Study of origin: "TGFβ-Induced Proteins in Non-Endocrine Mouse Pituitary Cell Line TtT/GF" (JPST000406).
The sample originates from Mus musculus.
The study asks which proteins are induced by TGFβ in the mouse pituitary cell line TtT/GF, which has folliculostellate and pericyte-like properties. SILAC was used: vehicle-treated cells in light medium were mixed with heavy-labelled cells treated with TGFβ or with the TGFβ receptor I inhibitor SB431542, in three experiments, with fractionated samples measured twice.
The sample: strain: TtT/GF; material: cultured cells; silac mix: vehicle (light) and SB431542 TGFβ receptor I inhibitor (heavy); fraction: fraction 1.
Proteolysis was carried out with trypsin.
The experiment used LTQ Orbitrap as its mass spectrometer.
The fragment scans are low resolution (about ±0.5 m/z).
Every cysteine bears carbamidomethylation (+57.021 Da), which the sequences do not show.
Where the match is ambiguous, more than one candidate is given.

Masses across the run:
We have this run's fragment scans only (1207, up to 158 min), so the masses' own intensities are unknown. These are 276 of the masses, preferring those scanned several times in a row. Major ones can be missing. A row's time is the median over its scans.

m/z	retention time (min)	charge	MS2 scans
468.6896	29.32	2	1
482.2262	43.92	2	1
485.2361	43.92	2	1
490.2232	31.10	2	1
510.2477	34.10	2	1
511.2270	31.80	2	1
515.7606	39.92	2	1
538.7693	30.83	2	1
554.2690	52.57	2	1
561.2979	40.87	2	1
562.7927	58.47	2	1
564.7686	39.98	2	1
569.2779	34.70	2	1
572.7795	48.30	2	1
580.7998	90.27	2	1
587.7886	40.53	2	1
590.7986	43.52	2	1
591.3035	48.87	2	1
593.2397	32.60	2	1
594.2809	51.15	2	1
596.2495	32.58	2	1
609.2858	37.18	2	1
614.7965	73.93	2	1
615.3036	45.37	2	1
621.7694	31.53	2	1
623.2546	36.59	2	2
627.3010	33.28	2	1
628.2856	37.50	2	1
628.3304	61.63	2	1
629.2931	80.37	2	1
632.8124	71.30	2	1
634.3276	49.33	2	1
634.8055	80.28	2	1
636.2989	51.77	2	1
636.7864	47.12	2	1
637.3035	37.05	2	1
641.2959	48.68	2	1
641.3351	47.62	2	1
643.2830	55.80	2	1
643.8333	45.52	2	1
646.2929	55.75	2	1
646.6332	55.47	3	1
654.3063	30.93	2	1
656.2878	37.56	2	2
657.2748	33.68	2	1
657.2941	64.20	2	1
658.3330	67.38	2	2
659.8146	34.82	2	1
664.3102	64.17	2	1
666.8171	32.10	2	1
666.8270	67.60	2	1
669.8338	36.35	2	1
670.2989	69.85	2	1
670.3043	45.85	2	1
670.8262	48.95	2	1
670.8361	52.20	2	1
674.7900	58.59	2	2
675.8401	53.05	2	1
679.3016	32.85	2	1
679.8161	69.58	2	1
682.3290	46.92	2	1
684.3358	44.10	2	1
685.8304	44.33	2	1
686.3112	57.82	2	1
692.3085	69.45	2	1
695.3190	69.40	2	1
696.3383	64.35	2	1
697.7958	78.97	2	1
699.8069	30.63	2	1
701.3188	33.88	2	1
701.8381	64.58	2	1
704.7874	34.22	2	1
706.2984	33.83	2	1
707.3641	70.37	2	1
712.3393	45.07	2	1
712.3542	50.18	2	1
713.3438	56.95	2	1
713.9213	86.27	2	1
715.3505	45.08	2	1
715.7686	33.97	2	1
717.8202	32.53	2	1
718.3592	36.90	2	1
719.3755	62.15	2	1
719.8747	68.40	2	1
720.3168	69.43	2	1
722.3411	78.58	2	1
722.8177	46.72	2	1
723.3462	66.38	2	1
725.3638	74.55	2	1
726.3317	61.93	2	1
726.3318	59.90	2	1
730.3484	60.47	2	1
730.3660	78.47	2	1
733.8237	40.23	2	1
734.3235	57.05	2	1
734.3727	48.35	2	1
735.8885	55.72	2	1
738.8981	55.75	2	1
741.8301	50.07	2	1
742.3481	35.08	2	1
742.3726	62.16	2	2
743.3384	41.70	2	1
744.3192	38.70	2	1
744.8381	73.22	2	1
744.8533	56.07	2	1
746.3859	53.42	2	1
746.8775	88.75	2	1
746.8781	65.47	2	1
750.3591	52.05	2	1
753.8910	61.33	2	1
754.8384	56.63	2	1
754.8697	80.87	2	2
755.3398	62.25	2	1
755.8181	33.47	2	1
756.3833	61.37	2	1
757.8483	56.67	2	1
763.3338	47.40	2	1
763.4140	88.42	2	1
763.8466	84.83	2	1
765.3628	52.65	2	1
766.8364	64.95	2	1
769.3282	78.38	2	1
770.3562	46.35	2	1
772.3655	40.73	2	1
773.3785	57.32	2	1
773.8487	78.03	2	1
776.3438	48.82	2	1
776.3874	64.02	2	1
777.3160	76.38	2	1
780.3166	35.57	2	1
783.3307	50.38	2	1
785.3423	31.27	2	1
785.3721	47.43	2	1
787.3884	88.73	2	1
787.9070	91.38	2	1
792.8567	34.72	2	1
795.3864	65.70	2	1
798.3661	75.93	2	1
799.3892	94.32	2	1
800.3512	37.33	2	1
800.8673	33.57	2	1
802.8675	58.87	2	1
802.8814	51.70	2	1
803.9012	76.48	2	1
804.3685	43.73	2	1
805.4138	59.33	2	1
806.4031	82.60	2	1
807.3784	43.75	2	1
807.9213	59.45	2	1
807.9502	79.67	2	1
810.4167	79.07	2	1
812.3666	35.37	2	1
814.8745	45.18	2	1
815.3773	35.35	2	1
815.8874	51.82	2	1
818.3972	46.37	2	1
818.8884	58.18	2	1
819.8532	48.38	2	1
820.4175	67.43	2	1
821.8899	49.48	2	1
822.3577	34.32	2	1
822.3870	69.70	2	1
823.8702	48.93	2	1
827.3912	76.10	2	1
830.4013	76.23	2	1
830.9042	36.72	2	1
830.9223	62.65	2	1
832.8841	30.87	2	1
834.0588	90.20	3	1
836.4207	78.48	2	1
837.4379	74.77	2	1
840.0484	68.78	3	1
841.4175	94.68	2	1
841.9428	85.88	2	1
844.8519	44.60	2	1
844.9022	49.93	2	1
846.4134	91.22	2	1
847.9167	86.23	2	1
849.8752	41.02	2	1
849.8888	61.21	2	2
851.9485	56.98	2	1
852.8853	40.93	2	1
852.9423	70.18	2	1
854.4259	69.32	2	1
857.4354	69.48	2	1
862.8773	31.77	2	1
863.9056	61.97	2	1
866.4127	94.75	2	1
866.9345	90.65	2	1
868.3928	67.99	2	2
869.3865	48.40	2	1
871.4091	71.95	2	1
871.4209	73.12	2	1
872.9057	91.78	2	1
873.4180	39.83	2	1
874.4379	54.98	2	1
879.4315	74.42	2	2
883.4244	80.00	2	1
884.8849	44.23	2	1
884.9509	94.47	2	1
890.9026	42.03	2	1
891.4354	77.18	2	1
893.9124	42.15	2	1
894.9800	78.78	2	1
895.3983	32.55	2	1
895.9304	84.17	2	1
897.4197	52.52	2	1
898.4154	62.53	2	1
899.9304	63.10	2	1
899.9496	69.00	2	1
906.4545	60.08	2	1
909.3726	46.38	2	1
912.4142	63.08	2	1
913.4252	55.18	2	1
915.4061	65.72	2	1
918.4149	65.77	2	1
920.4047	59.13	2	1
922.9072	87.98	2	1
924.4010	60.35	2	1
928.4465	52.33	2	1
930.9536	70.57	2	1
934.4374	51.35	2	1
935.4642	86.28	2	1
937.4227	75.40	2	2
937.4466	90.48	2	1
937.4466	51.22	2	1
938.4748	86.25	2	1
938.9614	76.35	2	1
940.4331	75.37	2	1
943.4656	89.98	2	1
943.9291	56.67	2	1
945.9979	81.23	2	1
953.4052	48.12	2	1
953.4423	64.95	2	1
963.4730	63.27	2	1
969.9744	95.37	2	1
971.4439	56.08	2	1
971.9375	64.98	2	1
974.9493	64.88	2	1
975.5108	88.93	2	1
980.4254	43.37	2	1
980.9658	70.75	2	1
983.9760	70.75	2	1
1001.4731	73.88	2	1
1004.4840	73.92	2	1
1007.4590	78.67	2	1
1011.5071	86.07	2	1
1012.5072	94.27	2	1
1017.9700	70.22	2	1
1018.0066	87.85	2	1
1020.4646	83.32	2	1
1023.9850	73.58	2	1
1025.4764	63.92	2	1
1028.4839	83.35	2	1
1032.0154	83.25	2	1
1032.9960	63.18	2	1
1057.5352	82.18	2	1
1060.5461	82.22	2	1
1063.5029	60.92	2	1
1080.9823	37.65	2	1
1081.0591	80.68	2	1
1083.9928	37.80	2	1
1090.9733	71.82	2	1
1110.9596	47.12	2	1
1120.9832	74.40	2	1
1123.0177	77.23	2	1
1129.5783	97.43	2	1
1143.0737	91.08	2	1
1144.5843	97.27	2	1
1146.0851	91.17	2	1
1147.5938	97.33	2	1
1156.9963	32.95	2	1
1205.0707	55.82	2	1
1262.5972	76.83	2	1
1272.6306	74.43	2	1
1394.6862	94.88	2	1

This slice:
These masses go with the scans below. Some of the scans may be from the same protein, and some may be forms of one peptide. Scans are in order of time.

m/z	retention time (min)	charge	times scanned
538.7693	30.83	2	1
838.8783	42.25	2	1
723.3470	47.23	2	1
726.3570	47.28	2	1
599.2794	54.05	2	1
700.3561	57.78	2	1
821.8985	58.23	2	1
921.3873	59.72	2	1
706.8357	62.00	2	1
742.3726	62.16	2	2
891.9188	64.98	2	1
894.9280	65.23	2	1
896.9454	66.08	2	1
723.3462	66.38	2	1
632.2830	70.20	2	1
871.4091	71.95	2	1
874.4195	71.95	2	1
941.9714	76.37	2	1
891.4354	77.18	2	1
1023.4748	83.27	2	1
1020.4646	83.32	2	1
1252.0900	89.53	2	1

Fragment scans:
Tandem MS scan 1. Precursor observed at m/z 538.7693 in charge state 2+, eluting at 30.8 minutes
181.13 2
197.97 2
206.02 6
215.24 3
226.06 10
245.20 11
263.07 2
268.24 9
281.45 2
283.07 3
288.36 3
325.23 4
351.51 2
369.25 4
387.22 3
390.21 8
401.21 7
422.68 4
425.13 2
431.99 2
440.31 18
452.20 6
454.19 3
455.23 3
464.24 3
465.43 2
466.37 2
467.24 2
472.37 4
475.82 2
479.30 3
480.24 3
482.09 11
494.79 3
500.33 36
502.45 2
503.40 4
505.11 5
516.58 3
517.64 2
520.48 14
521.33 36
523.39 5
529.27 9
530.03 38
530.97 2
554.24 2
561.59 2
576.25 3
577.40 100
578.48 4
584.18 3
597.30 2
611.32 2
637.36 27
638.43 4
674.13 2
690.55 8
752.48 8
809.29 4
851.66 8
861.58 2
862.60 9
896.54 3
Fragment annotation: 577.40 y5 | 530.03 prec-18^2+ | 500.33 b5 | 268.24 y2 | 862.60 y8 | 690.55 y6 | 369.25 b4-18 | 578.48 y5 isotope | 387.22 b4 | 896.54 b9 | 215.24 b2 | 181.13 y1 | 597.30 b6
Candidate: VDGDLPPDSR(+6.02) (prob. 0.99)
From: Basement membrane-specific heparan sulfate proteoglycan core protein (Hspg2, Q05793)

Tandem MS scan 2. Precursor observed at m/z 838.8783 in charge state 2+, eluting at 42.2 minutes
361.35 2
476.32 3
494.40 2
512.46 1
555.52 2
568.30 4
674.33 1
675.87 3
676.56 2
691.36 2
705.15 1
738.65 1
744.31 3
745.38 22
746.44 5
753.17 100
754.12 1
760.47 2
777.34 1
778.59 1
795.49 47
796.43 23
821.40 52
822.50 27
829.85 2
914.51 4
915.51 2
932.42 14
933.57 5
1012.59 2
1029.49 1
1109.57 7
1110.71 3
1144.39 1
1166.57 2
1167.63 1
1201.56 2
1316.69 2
Fragment annotation: 753.17 y16^2+ | 745.38 y7 | 932.42 b11 | 1109.57 y11 | 746.44 y7 isotope | 933.57 b11 isotope | 568.30 b7 | 914.51 b11-18 | 744.31 b9-18 | 675.87 y14^2+ | 476.32 y4 | 1110.71 y11 isotope | 361.35 y3 | 1166.57 y12 | 1316.69 b15 | 1167.63 y12 isotope
Candidate: GDPGPSGPPGIPGDDGER (prob. 0.99)
From: Collagen alpha-1(V) chain (Col5a1, O88207)

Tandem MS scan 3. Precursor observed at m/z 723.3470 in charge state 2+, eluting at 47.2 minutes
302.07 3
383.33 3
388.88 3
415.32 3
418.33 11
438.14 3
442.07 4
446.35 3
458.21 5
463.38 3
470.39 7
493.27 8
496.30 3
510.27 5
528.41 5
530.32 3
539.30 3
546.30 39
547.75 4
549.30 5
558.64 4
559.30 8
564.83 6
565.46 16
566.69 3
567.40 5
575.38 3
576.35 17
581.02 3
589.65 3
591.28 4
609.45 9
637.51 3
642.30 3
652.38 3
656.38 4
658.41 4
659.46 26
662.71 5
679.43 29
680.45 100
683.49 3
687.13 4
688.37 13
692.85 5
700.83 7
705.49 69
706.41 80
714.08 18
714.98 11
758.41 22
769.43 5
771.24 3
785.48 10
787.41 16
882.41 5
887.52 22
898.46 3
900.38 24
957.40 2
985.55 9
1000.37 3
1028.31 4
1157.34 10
Fragment annotation: 546.30 y4 | 659.46 y5 | 900.38 b8 | 887.52 y7 | 758.41 y6 | 787.41 b7 | 688.37 b6 | 418.33 y3 | 559.30 b5 | 564.83 y9^2+ | 882.41 b8-18 | 769.43 b7-18 | 446.35 b4 | 642.30 y5-17
Candidate: DSDQLEVIQENR (prob. 0.99)
From: E3 ubiquitin-protein ligase UBR4 (Ubr4, A2AN08)

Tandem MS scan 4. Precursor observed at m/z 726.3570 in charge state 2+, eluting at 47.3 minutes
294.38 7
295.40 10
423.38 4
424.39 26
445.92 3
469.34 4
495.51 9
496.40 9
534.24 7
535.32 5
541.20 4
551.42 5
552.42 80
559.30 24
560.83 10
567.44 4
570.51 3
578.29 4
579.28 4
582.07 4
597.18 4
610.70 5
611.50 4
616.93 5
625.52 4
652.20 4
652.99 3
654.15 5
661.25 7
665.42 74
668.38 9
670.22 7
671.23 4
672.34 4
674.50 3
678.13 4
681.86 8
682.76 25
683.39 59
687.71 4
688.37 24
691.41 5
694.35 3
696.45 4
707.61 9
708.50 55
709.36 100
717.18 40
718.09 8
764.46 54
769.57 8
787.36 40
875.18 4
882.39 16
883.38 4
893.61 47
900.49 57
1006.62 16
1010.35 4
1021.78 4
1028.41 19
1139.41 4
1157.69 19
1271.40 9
Compared with scan 3, the neutral mass is about 6.02 Da heavier. Shared peaks include scan 3's b5, b6, b7 and b8. Moved by the same mass: scan 3's y3 to 424.39, y4 to 552.42, y5 to 665.42, y6 to 764.46, y7 to 893.61.
Fragment annotation: 552.42 y4 | 665.42 y5 | 900.49 b8 | 764.46 y6 | 893.61 y7 | 717.18 prec-18^2+ | 787.36 b7 | 424.39 y3 | 559.30 b5 | 688.37 b6 | 1157.69 b10 | 1028.41 b9 | 882.39 b8-18 | 1006.62 y8 | 295.40 y2 | 1271.40 b11 | 670.22 b6-18 | 534.24 y4-18 | 625.52 y10^2+ | 541.20 b5-18
Candidate: DSDQLEVIQENR(+6.02) (prob. 0.99)
From: E3 ubiquitin-protein ligase UBR4 (Ubr4, A2AN08)

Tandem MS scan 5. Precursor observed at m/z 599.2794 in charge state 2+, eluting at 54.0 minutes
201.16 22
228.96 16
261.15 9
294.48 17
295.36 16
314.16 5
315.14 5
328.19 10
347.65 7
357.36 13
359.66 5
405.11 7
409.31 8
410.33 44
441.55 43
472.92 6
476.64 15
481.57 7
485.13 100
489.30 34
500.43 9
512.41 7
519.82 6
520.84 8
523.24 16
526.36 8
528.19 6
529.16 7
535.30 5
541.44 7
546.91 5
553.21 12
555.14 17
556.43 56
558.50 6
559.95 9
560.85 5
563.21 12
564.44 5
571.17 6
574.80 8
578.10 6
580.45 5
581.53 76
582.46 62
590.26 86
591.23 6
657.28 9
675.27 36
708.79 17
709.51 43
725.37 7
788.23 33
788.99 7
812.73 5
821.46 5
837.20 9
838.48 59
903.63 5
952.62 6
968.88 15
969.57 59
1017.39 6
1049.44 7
Fragment annotation: 485.13 y8^2+ | 590.26 prec-18^2+ | 969.57 y8 | 838.48 y7 | 410.33 y3 | 709.51 y6 | 675.27 b6 | 489.30 b4 | 788.23 b7 | 201.16 a2 | 523.24 y4 | 228.96 b2 | 657.28 b6-18 | 952.62 y8-17 | 1017.39 b9 | 821.46 y7-17 | 903.63 b8
Candidate: DIMEDAIDNR(+6.02) (prob. 0.99)
From: Syntaxin-binding protein 3 (Stxbp3, Q60770)

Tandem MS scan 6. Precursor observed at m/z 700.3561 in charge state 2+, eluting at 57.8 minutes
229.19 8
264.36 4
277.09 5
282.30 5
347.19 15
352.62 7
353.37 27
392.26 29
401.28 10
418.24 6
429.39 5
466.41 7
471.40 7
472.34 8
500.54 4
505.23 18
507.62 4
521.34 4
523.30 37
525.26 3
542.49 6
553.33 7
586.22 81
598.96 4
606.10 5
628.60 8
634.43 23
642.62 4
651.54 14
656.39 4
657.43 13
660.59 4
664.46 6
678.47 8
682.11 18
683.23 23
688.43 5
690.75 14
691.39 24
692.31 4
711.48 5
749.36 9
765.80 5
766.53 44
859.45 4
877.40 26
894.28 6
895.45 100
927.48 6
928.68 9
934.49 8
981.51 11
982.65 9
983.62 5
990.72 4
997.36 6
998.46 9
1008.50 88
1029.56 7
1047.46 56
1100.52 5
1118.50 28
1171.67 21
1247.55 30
Fragment annotation: 895.45 y8 | 1008.50 y9 | 586.22 y10^2+ | 1047.46 b9 | 766.53 y7 | 523.30 y5 | 1247.55 b11 | 392.26 b3 | 1118.50 b10 | 353.37 y3 | 877.40 b7 | 691.39 prec-18^2+ | 634.43 b5 or y6-17 | 1171.67 y10 | 505.23 b4 | 651.54 y6 | 749.36 b6 | 229.19 b2 | 934.49 b8 | 1029.56 b9-18 | 466.41 y4 | 282.30 y2 | 1100.52 b10-18 | 859.45 b7-18
Candidate: DLYLEDQGLAEK(+6.02) (prob. 0.99)
From: Microtubule-associated protein 1A (Map1a, Q9QYR6)

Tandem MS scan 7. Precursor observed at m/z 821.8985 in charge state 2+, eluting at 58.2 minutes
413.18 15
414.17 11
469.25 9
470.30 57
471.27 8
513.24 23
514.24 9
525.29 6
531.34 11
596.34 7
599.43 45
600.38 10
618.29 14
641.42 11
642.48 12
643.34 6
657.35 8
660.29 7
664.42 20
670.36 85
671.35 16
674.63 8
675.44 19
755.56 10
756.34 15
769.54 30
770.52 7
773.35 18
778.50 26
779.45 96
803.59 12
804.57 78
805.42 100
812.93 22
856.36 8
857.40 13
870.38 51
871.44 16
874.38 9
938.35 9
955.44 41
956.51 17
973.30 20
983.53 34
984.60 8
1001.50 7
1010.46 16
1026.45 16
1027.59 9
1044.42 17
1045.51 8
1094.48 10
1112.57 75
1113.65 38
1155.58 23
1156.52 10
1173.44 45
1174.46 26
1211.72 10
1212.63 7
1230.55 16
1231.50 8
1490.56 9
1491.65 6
Fragment annotation: 670.36 y6 | 1112.57 y10 | 470.30 y4 | 870.38 y8 | 1173.44 b11 | 599.43 y5 | 955.44 b9-18 | 1113.65 y10 isotope | 983.53 y9 | 769.54 y7 | 1174.46 b11 isotope | 513.24 b5-18 | 1155.58 b11-18 | 812.93 prec-18^2+ | 973.30 b9 | 773.35 b7 | 956.51 b9-18 isotope | 1044.42 b10 | 1026.45 b10-18 | 1230.55 b12 | 671.35 y6 isotope | 871.44 y8 isotope | 756.34 b7-17 | 413.18 y3 | 857.40 b8-17 | 531.34 b5 | 600.38 y5 isotope | 1094.48 y10-18 | 1211.72 y11 | 874.38 b8 | 1490.56 b14 | 1027.59 b10-18 isotope | 856.36 b8-18 | 471.27 y4 isotope | 1045.51 b10 isotope | 1231.50 b12 isotope | 984.60 y9 isotope | 770.52 y7 isotope | 660.29 b6 | 1491.65 b14 isotope
Candidate: DDNSVELTVAEGPYK(+6.02) (prob. 0.99)
From: Neutral alpha-glucosidase AB (Ganab, Q8BHN3)

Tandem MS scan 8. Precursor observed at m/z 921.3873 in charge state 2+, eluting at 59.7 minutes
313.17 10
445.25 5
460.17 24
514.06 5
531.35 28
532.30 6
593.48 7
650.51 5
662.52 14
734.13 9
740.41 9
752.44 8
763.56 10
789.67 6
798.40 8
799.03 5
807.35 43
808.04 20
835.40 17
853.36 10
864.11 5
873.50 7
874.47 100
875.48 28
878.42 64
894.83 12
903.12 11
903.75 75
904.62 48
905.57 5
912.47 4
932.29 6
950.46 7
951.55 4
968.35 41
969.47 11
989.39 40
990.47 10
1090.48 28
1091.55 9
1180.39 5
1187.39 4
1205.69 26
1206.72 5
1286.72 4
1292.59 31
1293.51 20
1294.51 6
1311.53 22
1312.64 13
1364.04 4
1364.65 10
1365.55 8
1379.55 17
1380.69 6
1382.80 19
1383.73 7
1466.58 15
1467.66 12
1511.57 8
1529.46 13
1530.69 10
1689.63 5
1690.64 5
Fragment annotation: 874.47 y7 | 807.35 y14^2+ | 968.35 b9 | 989.39 y8 | 1292.59 y11 | 1090.48 y9 | 875.48 y7 isotope | 531.35 y4 | 1205.69 y10 | 460.17 y3 | 1311.53 b12 | 1382.80 b13 | 1379.55 y12 | 835.40 b8-18 | 1466.58 y13 | 662.52 y5 | 1529.46 b14 | 1312.64 b12 isotope | 1467.66 y13 isotope | 969.47 b9 isotope | 990.47 y8 isotope | 313.17 y2 | 1364.65 b13-18 | 853.36 b8 | 1091.55 y9 isotope | 734.13 y13^2+ or b7-18 | 1511.57 b14-18 | 798.40 y14-18^2+ | 1365.55 b13-18 isotope | 752.44 b7 | 950.46 b9-18 | 1383.73 b13 isotope | 1380.69 y12 isotope | 1689.63 b15 | 1180.39 b11 | 1206.72 y10 isotope | 445.25 b4-18 | 1690.64 b15 isotope | 1187.39 y10-18 | 912.47 prec-18^2+ | 951.55 b9-18 isotope
Candidate: EVFSSSDTDPDMAFCK(+6.02) (prob. 0.99)
From: Multifunctional procollagen lysine hydroxylase and glycosyltransferase LH3 (Plod3, Q9R0E1)

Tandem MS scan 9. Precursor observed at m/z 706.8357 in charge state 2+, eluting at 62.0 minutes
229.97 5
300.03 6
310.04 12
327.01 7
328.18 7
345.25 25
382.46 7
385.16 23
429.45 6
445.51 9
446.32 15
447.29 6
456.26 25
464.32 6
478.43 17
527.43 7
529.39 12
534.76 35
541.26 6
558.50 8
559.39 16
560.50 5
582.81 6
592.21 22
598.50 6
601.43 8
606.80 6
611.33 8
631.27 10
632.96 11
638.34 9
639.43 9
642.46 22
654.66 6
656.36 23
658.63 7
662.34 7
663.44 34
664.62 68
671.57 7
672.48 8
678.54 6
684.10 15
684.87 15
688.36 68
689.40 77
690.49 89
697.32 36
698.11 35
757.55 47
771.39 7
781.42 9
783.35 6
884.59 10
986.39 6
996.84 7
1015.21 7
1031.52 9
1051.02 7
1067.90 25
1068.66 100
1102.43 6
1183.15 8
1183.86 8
Fragment annotation: 1068.66 y10 | 757.55 y7 | 534.76 y10^2+ | 345.25 b3 | 656.36 b6 | 642.46 y6 | 529.39 y5 | 884.59 b8 | 638.34 b6-18 | 1031.52 b9 | 771.39 b7 | 382.46 y4 | 1102.43 b10
Candidate: DNDPDVDLFAGTK(+6.02) (prob. 0.99)
From: WASH complex subunit 2 (Washc2, Q6PGL7)

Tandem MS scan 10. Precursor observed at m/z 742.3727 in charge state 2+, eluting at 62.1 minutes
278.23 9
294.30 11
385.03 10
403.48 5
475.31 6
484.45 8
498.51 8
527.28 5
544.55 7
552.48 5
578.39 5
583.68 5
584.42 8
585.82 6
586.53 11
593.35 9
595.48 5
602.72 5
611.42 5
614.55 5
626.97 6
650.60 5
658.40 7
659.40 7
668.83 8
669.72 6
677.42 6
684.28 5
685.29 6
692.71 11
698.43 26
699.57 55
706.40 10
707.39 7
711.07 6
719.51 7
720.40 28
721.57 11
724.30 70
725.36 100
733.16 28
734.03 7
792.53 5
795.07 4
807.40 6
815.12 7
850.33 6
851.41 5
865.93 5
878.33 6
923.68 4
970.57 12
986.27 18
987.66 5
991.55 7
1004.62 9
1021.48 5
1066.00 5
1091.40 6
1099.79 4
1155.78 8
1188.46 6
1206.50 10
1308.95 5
Fragment annotation: 970.57 y8 | 692.71 y6 | 1206.50 b11 | 1004.62 b9 | 278.23 y2 | 593.35 y5 | 668.83 y12-18^2+ | 1091.40 b10 | 807.40 y7 | 677.42 b6 | 585.82 y10^2+ | 1188.46 b11-18 | 792.53 b7
Candidate: EIAEAYDVLSDPR(+6.02) (prob. 0.99)
From: DnaJ homolog subfamily B member 1 (Dnajb1, Q9QYJ3)

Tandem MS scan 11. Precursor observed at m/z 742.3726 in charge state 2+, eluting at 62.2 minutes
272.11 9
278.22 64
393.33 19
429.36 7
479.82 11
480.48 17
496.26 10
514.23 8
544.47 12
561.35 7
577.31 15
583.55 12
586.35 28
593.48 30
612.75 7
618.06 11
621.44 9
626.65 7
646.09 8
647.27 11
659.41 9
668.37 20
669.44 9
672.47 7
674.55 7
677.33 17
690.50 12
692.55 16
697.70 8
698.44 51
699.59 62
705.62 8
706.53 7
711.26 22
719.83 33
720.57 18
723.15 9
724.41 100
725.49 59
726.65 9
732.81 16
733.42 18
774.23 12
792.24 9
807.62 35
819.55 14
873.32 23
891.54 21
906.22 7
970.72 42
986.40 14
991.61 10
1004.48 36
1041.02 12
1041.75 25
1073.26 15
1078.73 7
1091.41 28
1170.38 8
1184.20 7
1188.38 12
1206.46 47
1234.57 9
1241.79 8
The same precursor as scan 10 and at about the same time. The peaks in common include that scan's b6, b9, b11, y2, y5, y6, y7 and y8.
Fragment annotation: 278.22 y2 | 1206.46 b11 | 970.72 y8 | 1004.48 b9 | 807.62 y7 | 593.48 y5 | 1041.75 y9 | 891.54 b8 | 393.33 y3 | 733.42 prec-18^2+ | 677.33 b6 | 480.48 y4 | 692.55 y6 | 496.26 b5-18 | 659.41 b6-18 | 621.44 y11^2+ | 1241.79 y11 | 514.23 b5 | 674.55 y6-18
Candidate: EIAEAYDVLSDPR(+6.02) (prob. 0.99)
From: DnaJ homolog subfamily B member 1 (Dnajb1, Q9QYJ3)

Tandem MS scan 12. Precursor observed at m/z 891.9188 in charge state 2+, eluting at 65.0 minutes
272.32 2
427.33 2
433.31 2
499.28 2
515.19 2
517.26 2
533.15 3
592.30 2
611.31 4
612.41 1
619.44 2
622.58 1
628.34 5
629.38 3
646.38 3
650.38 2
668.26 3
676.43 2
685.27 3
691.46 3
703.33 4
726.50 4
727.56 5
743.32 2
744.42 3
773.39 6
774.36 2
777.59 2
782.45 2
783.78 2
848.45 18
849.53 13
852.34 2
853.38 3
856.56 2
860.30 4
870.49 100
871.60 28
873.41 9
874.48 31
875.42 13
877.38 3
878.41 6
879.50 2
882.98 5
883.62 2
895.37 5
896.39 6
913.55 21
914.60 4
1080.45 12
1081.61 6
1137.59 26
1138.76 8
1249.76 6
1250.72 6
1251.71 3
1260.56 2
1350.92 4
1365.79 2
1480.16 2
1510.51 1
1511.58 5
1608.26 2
Fragment annotation: 870.49 y7 | 871.60 y7 isotope | 1137.59 y10 | 913.55 b9 | 1080.45 y9 | 1138.76 y10 isotope | 896.39 b9-17 | 773.39 y6 | 1081.61 y9 isotope | 895.37 b9-18 | 628.34 b6-18 | 882.98 prec-18^2+ | 914.60 b9 isotope | 703.33 b7 | 533.15 b5 | 646.38 b6 | 853.38 y7-17 | 685.27 b7-18 | 515.19 b5-18 | 676.43 y5 | 774.36 y6 isotope | 619.44 y4 | 433.31 y3
Candidate: TDSNDLGPLPPGWEER (prob. 0.99)
From: E3 ubiquitin-protein ligase NEDD4 (Nedd4, P46935)

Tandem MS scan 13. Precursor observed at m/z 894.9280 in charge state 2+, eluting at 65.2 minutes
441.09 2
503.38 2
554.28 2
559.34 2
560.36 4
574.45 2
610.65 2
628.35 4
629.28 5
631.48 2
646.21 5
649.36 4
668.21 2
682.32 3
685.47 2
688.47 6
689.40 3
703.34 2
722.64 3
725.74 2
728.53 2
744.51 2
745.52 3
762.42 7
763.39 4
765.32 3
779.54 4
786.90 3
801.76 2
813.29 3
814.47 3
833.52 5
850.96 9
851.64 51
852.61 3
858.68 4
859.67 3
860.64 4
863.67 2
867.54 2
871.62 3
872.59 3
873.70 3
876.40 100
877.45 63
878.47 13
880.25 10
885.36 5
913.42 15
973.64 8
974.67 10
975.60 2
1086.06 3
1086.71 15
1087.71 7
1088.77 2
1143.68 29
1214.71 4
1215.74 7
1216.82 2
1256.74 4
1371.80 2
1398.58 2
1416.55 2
Relative to scan 12, this peptide measures about 6.02 Da heavier. Recurring here: scan 12's b6, b7 and b9. Shifted by that mass: scan 12's y5 to 682.32, y6 to 779.54, y7 to 876.40, y9 to 1086.71, y10 to 1143.68.
Fragment annotation: 876.40 y7 | 877.45 y7 isotope | 1143.68 y10 | 913.42 b9 | 1086.71 y9 | 762.42 y6-17 | 1087.71 y9 isotope | 646.21 b6 | 629.28 b6-17 | 628.35 b6-18 | 1256.74 y11 | 779.54 y6 | 763.39 y6-17 isotope | 786.90 y14^2+ | 682.32 y5 | 685.47 b7-18 | 703.34 b7
Candidate: TDSNDLGPLPPGWEER(+6.02) (prob. 0.99)
From: E3 ubiquitin-protein ligase NEDD4 (Nedd4, P46935)

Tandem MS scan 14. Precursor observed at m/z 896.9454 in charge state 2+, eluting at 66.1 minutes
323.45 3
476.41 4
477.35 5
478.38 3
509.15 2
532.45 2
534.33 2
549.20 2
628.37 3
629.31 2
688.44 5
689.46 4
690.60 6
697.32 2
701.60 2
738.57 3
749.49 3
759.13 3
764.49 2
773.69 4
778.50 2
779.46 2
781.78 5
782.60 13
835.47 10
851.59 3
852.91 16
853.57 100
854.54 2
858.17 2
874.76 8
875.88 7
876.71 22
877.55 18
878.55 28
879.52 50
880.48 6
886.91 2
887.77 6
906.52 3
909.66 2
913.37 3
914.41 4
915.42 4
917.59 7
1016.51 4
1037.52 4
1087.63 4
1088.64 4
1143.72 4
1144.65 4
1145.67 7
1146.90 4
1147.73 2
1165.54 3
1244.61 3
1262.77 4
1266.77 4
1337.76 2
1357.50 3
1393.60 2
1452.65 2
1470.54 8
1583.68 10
Fragment annotation: 782.60 y14^2+ | 1583.68 b14 | 1470.54 b13 | 1037.52 y9 | 1266.77 y11 | 628.37 b6 | 1165.54 y10 | 1244.61 b11 | 1357.50 b12 | 909.66 y8 | 778.50 y7 | 509.15 b5-18 | 532.45 y5-17 | 1337.76 y12 | 1452.65 b13-18
Candidate: DNPEATQQMNDLIIGK(+6.02) (prob. 0.90)
From: E3 ubiquitin-protein ligase UBR4 (Ubr4, A2AN08)

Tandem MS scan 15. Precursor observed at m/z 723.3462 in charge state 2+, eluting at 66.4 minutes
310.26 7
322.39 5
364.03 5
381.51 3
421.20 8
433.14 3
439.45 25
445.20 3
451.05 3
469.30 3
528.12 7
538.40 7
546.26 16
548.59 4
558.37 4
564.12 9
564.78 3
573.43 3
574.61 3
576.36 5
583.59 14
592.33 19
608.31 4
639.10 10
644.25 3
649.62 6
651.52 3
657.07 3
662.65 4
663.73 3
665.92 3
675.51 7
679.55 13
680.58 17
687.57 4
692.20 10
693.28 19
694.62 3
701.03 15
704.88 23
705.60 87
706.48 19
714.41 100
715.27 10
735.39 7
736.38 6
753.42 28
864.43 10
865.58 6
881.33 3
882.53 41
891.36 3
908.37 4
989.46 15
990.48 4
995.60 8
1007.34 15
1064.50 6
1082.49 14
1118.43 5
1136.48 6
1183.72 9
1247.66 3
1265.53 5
Fragment annotation: 714.41 prec-18^2+ | 882.53 y7 | 753.42 y6 | 439.45 y3 | 693.28 b6 | 592.33 y10^2+ | 546.26 b5-18 | 1007.34 b9 | 989.46 b9-18 | 1082.49 y9 | 639.10 y5 | 864.43 y7-18 | 1183.72 y10 | 564.12 b5 | 995.60 y8 | 421.20 y3-18 | 735.39 y6-18 | 538.40 y4 | 310.26 y2 | 1136.48 b10 | 865.58 y7-18 isotope | 1064.50 y9-18 | 364.03 b3 | 1118.43 b10-18 | 1265.53 b11 | 908.37 b8 | 665.92 y11^2+ | 891.36 b8-17 | 451.05 b4 | 433.14 b4-18 | 1247.66 b11-18
Candidate: DFTSLENTVEER(+6.02) (prob. 0.99)
From: Cytoskeleton-associated protein 4 (Ckap4, Q8BMK4)

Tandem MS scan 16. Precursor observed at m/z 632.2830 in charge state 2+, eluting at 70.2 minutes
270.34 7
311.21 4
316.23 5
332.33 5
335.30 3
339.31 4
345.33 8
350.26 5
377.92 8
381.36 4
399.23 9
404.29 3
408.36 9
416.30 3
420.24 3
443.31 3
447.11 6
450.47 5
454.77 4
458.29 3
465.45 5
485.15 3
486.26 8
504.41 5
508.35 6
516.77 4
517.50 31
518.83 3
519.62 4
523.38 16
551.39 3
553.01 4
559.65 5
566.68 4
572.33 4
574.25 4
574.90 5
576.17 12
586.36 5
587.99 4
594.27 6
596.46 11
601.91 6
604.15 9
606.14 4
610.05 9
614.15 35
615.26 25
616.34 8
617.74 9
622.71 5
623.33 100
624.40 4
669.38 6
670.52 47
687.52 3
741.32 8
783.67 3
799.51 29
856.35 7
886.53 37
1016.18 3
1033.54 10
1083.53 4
Fragment annotation: 623.33 prec-18^2+ | 670.52 y5 | 886.53 y7 | 517.50 y8^2+ | 799.51 y6 | 523.38 y4 | 576.17 b5-18 | 1033.54 y8 | 408.36 y3 | 741.32 b6 | 856.35 b7 | 594.27 b5 | 350.26 a3 | 1083.53 b9
Candidate: DDFSEFDNLR(+6.02) (prob. 0.99)
From: Epsin-2 (Epn2, Q8CHU3)

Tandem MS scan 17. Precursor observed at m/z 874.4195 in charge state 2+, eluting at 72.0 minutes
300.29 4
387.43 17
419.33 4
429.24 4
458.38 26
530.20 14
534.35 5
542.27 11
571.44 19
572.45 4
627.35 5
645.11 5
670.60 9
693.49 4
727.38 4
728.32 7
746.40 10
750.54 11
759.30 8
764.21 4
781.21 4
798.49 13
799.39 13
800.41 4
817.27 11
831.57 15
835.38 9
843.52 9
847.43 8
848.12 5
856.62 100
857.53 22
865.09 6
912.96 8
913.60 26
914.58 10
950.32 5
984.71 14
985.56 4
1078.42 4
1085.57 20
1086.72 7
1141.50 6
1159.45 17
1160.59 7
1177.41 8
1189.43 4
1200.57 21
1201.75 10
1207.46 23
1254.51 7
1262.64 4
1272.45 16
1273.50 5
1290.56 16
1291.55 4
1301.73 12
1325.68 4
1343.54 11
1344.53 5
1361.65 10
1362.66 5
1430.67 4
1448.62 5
Fragment annotation: 458.38 y4 | 913.60 y8 | 1200.57 y11 | 1085.57 y10 | 571.44 y5 | 1159.45 b11-18 | 387.43 y3 | 1290.56 b12 | 530.20 b5-18 | 984.71 y9 | 798.49 y7 | 1301.73 y12 | 1343.54 b13-18 | 817.27 b8-18 | 750.54 y14-18^2+ | 1201.75 y11 isotope | 914.58 y8 isotope | 746.40 b7-18 | 1361.65 b13 | 670.60 y6 | 835.38 b8 | 1177.41 b11 | 1086.72 y10 isotope | 950.32 b9 | 645.11 b6-18 | 1448.62 b14 | 1362.66 b13 isotope | 985.56 y9 isotope | 1078.42 b10 | 300.29 y2 | 1291.55 b12 isotope | 429.24 b4-18 | 572.45 y5 isotope | 1262.64 a12 | 1430.67 b14-18 | 419.33 a4 | 764.21 b7
Candidate: ETTDTDTADQVIASFK(+6.02) (prob. 0.99)
From: Alpha-actinin-4 (Actn4, P57780)

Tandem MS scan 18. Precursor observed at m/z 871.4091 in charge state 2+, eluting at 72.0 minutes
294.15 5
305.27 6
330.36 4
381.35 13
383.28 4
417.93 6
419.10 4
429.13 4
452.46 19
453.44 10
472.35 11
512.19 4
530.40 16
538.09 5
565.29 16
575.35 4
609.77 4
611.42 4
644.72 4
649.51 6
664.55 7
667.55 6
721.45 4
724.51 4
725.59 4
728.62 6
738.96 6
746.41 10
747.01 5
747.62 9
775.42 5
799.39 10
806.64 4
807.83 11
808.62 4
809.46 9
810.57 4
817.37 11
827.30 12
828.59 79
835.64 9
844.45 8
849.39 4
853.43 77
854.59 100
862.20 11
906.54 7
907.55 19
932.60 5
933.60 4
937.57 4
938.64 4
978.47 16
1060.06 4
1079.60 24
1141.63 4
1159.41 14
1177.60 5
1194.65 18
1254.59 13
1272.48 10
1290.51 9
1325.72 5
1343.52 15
Relative to scan 17, the neutral mass is about 6.02 Da lighter. Recurring here: that scan's b12. Moved by the same mass: that scan's y2 to 294.15, y3 to 381.35, y4 to 452.46, y5 to 565.29, y6 to 664.55.
Fragment annotation: 1079.60 y10 | 452.46 y4 | 907.55 y8 | 1194.65 y11 | 978.47 y9 | 565.29 y5 | 530.40 b5-18 | 1343.52 b13-18 | 1159.41 b11-18 | 381.35 y3 | 862.20 prec-18^2+ | 817.37 b8-18 | 746.41 b7-18 | 1272.48 b12-18 | 1290.51 b12 | 664.55 y6 | 775.42 y7-17 | 294.15 y2 | 429.13 b4-18
Candidate: ETTDTDTADQVIASFK (prob. 0.99)
From: Alpha-actinin-4 (Actn4, P57780)

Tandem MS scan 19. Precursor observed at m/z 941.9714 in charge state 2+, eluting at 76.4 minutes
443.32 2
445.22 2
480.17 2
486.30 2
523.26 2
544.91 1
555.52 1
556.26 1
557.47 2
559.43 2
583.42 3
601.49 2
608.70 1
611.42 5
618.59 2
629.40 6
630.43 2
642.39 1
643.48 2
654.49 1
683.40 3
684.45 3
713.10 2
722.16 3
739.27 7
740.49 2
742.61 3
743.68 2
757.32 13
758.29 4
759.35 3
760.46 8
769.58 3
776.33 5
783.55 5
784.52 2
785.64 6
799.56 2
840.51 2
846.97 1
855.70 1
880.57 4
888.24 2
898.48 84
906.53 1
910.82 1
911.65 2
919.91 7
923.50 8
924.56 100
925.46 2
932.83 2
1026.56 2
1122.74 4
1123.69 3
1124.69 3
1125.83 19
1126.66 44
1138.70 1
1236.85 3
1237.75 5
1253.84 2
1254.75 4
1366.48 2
Fragment annotation: 1126.66 y10 | 757.32 b7 | 629.40 b6 | 611.42 b6-18 | 1237.75 y11-17 | 758.29 b7 isotope | 1254.75 y11 | 742.61 y6 | 684.45 y12^2+ | 1124.69 b11-17 | 840.51 y7-17 | 799.56 y14^2+ | 911.65 b9 | 743.68 y6 isotope | 630.43 b6 isotope
Candidate: GDLETLQPGDDVEFTIK(+6.02) (prob. 0.99)
From: Cold shock domain-containing protein E1 (Csde1, Q91W50)

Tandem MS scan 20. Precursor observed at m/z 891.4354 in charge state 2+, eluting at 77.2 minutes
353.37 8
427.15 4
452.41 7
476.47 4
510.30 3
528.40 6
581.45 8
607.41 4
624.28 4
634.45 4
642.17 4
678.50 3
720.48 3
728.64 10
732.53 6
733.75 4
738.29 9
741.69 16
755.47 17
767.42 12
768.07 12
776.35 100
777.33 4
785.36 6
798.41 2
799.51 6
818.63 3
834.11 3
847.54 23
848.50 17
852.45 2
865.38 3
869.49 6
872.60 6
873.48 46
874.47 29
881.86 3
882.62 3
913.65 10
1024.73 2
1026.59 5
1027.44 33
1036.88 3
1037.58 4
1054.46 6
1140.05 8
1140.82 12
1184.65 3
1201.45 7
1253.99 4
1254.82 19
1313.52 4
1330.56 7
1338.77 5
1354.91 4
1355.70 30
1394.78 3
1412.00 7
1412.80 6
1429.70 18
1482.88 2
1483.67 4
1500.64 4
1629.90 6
Fragment annotation: 776.35 y14^2+ | 1027.44 y9 | 1355.70 y12 | 1254.82 y11 | 1429.70 b13 | 755.47 b7 | 1140.82 y10 | 913.65 y8 | 728.64 y6 | 738.29 b7-17 | 353.37 y3 | 581.45 y5 | 452.41 y4 | 1330.56 b12 | 1629.90 b15 | 528.40 b5 | 1054.46 b10 | 869.49 b8 | 799.51 y7 | 1026.59 a10 | 1338.77 y12-17 | 1037.58 b10-17 | 427.15 b4 | 1500.64 b14 | 624.28 b6-18 | 1483.67 b14-17 | 510.30 b5-18 | 834.11 y15^2+ | 1184.65 b11-17 | 678.50 y12^2+ | 1482.88 b14-18 | 852.45 b8-17
Candidate: DDPVTNLNNAFEVAEK(+6.02) (prob. 0.99)
From: Alpha-actinin-4 (Actn4, P57780)

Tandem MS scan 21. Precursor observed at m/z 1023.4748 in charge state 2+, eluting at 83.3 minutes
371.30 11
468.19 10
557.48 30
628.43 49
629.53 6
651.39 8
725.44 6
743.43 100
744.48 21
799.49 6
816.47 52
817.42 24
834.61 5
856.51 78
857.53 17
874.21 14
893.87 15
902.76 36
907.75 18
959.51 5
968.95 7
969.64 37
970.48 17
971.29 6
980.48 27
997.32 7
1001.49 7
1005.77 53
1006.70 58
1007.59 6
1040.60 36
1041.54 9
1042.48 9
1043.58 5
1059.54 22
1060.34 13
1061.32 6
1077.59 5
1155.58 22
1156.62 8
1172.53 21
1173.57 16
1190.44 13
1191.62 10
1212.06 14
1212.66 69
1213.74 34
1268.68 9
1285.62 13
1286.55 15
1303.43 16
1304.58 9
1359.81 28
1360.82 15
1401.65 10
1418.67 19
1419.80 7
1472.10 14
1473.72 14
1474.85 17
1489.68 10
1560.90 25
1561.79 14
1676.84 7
Fragment annotation: 743.43 y7 | 856.51 y8 | 1212.66 y12 | 1006.70 b10 | 816.47 b8-18 | 628.43 y6 | 969.64 y9 | 1040.60 y10 | 902.76 y18^2+ | 1213.74 y12 isotope | 557.48 y5 | 1359.81 y13 | 1560.90 y15 | 1155.58 y11 | 1059.54 b11-18 | 1172.53 b12-18 | 744.48 y7 isotope | 1418.67 b14 | 970.48 y9 isotope | 857.53 y8 isotope | 1360.82 y13 isotope | 1473.72 y14 | 874.21 y17^2+ | 1561.79 y15 isotope | 1285.62 b13-18 | 1060.34 b11-18 isotope | 371.30 y3 | 1489.68 b15 | 468.19 b5-18 | 1401.65 b14-17 | 1041.54 y10 isotope | 1156.62 y11 isotope | 1419.80 b14 isotope | 725.44 y7-18 | 629.53 y6 isotope | 1007.59 b10 isotope | 1077.59 b11 | 834.61 b8
Candidate: ELGGESNFGDALLDAGESMK(+6.02) (prob. 0.99)
From: Endophilin-A2 (Sh3gl1, Q62419)

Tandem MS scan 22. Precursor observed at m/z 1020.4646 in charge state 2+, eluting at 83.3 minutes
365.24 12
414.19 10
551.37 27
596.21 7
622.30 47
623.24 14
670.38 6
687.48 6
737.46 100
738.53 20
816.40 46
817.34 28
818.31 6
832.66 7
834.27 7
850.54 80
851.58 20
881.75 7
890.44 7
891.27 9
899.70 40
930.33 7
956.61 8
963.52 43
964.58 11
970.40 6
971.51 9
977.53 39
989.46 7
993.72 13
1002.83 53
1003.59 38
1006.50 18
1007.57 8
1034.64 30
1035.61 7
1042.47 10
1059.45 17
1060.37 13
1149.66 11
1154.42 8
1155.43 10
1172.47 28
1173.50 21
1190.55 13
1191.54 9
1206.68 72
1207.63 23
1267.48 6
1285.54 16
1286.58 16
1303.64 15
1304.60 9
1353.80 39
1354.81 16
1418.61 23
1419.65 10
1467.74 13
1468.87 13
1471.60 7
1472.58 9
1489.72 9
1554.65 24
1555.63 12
Relative to scan 21, this peptide measures about 6.02 Da lighter. Recurring here: that scan's b10, b14 and b15. Shifted by that mass: that scan's y3 to 365.24, y5 to 551.37, y6 to 622.30, y7 to 737.46, y8 to 850.54.
Fragment annotation: 737.46 y7 | 850.54 y8 | 1206.68 y12 | 622.30 y6 | 816.40 b8-18 | 963.52 y9 | 899.70 y18^2+ | 1353.80 y13 | 1034.64 y10 | 551.37 y5 | 1418.61 b14 | 1207.63 y12 isotope | 738.53 y7 isotope | 851.58 y8 isotope | 1006.50 b10 | 1059.45 b11-18 | 1354.81 y13 isotope | 1303.64 b13 | 623.24 y6 isotope | 1190.55 b12 | 1468.87 y14 isotope | 1060.37 b11-18 isotope | 1467.74 y14 | 365.24 y3 | 1149.66 y11 | 964.58 y9 isotope | 1419.65 b14 isotope | 1304.60 b13 isotope | 1191.54 b12 isotope | 1489.72 b15 | 1007.57 b10 isotope | 890.44 y18-18^2+ | 989.46 b10-17 | 1035.61 y10 isotope | 670.38 b7-17 | 687.48 b7
Candidate: ELGGESNFGDALLDAGESMK (prob. 0.99)
From: Endophilin-A2 (Sh3gl1, Q62419)

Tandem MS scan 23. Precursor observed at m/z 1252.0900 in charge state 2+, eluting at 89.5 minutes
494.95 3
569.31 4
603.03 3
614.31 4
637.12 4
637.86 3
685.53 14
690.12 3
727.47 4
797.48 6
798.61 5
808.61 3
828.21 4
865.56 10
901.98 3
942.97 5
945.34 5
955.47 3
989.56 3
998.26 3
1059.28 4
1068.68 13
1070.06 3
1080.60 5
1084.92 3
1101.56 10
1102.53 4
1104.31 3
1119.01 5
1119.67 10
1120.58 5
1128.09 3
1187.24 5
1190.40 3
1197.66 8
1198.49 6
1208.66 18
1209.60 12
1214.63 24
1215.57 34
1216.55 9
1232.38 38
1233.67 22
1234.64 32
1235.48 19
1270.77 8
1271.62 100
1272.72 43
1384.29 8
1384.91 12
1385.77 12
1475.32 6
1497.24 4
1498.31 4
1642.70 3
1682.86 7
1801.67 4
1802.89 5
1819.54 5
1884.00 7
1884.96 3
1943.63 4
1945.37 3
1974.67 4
Fragment annotation: 1271.62 y11 | 1272.72 y11 isotope | 1232.38 b11 | 1215.57 b11-17 | 1214.63 b11-18 | 685.53 y6 | 1385.77 y12 isotope | 1384.91 y12 | 1119.67 b10 | 1101.56 b10-18 | 1216.55 b11-17 isotope | 1884.00 y17 | 1682.86 y15 | 1120.58 b10 isotope | 945.34 y8 | 614.31 y5 | 989.56 b9-17 | 1884.96 y17 isotope
Candidate: DDEFLSNGQLLPDNFIAACTEK(+6.02) (prob. 0.90)
From: S-formylglutathione hydrolase (Esd, Q9R0P3)

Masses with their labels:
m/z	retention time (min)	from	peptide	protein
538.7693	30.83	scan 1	VDGDLPPDSR(+6.02)	Hspg2
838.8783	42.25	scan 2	GDPGPSGPPGIPGDDGER	Col5a1
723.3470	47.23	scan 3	DSDQLEVIQENR	Ubr4
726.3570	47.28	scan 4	DSDQLEVIQENR(+6.02)	Ubr4
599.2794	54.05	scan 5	DIMEDAIDNR(+6.02)	Stxbp3
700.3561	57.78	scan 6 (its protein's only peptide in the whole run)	DLYLEDQGLAEK(+6.02)	Map1a (rests on one peptide)
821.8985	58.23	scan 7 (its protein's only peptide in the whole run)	DDNSVELTVAEGPYK(+6.02)	Ganab (rests on one peptide)
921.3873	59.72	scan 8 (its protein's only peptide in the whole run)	EVFSSSDTDPDMAFCK(+6.02)	Plod3 (rests on one peptide)
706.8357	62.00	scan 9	DNDPDVDLFAGTK(+6.02)	Washc2
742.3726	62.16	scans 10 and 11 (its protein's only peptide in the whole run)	EIAEAYDVLSDPR(+6.02)	Dnajb1 (rests on one peptide)
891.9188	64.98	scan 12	TDSNDLGPLPPGWEER	Nedd4
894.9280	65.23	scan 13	TDSNDLGPLPPGWEER(+6.02)	Nedd4
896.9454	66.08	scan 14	DNPEATQQMNDLIIGK(+6.02)	Ubr4
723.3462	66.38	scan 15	DFTSLENTVEER(+6.02)	Ckap4
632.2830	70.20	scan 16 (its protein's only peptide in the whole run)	DDFSEFDNLR(+6.02)	Epn2 (rests on one peptide)
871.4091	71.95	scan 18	ETTDTDTADQVIASFK	Actn4
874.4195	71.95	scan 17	ETTDTDTADQVIASFK(+6.02)	Actn4
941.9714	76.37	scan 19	GDLETLQPGDDVEFTIK(+6.02)	Csde1
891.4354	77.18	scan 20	DDPVTNLNNAFEVAEK(+6.02)	Actn4
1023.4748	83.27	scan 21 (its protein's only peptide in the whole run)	ELGGESNFGDALLDAGESMK(+6.02)	Sh3gl1 (rests on one peptide)
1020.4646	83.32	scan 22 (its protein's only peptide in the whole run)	ELGGESNFGDALLDAGESMK	Sh3gl1 (rests on one peptide)
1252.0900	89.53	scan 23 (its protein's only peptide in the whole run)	DDEFLSNGQLLPDNFIAACTEK(+6.02)	Esd (rests on one peptide)

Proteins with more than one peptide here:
- Scans 3, 4 and 14: 2 peptides of E3 ubiquitin-protein ligase UBR4 (Ubr4, A2AN08). These scans cover residues 1477-1488 and 3932-3947 of its 5180 residues.
- Scans 17, 18 and 20: 2 peptides of Alpha-actinin-4 (Actn4, P57780). These scans cover residues 219-234 and 839-854 of its 912 residues.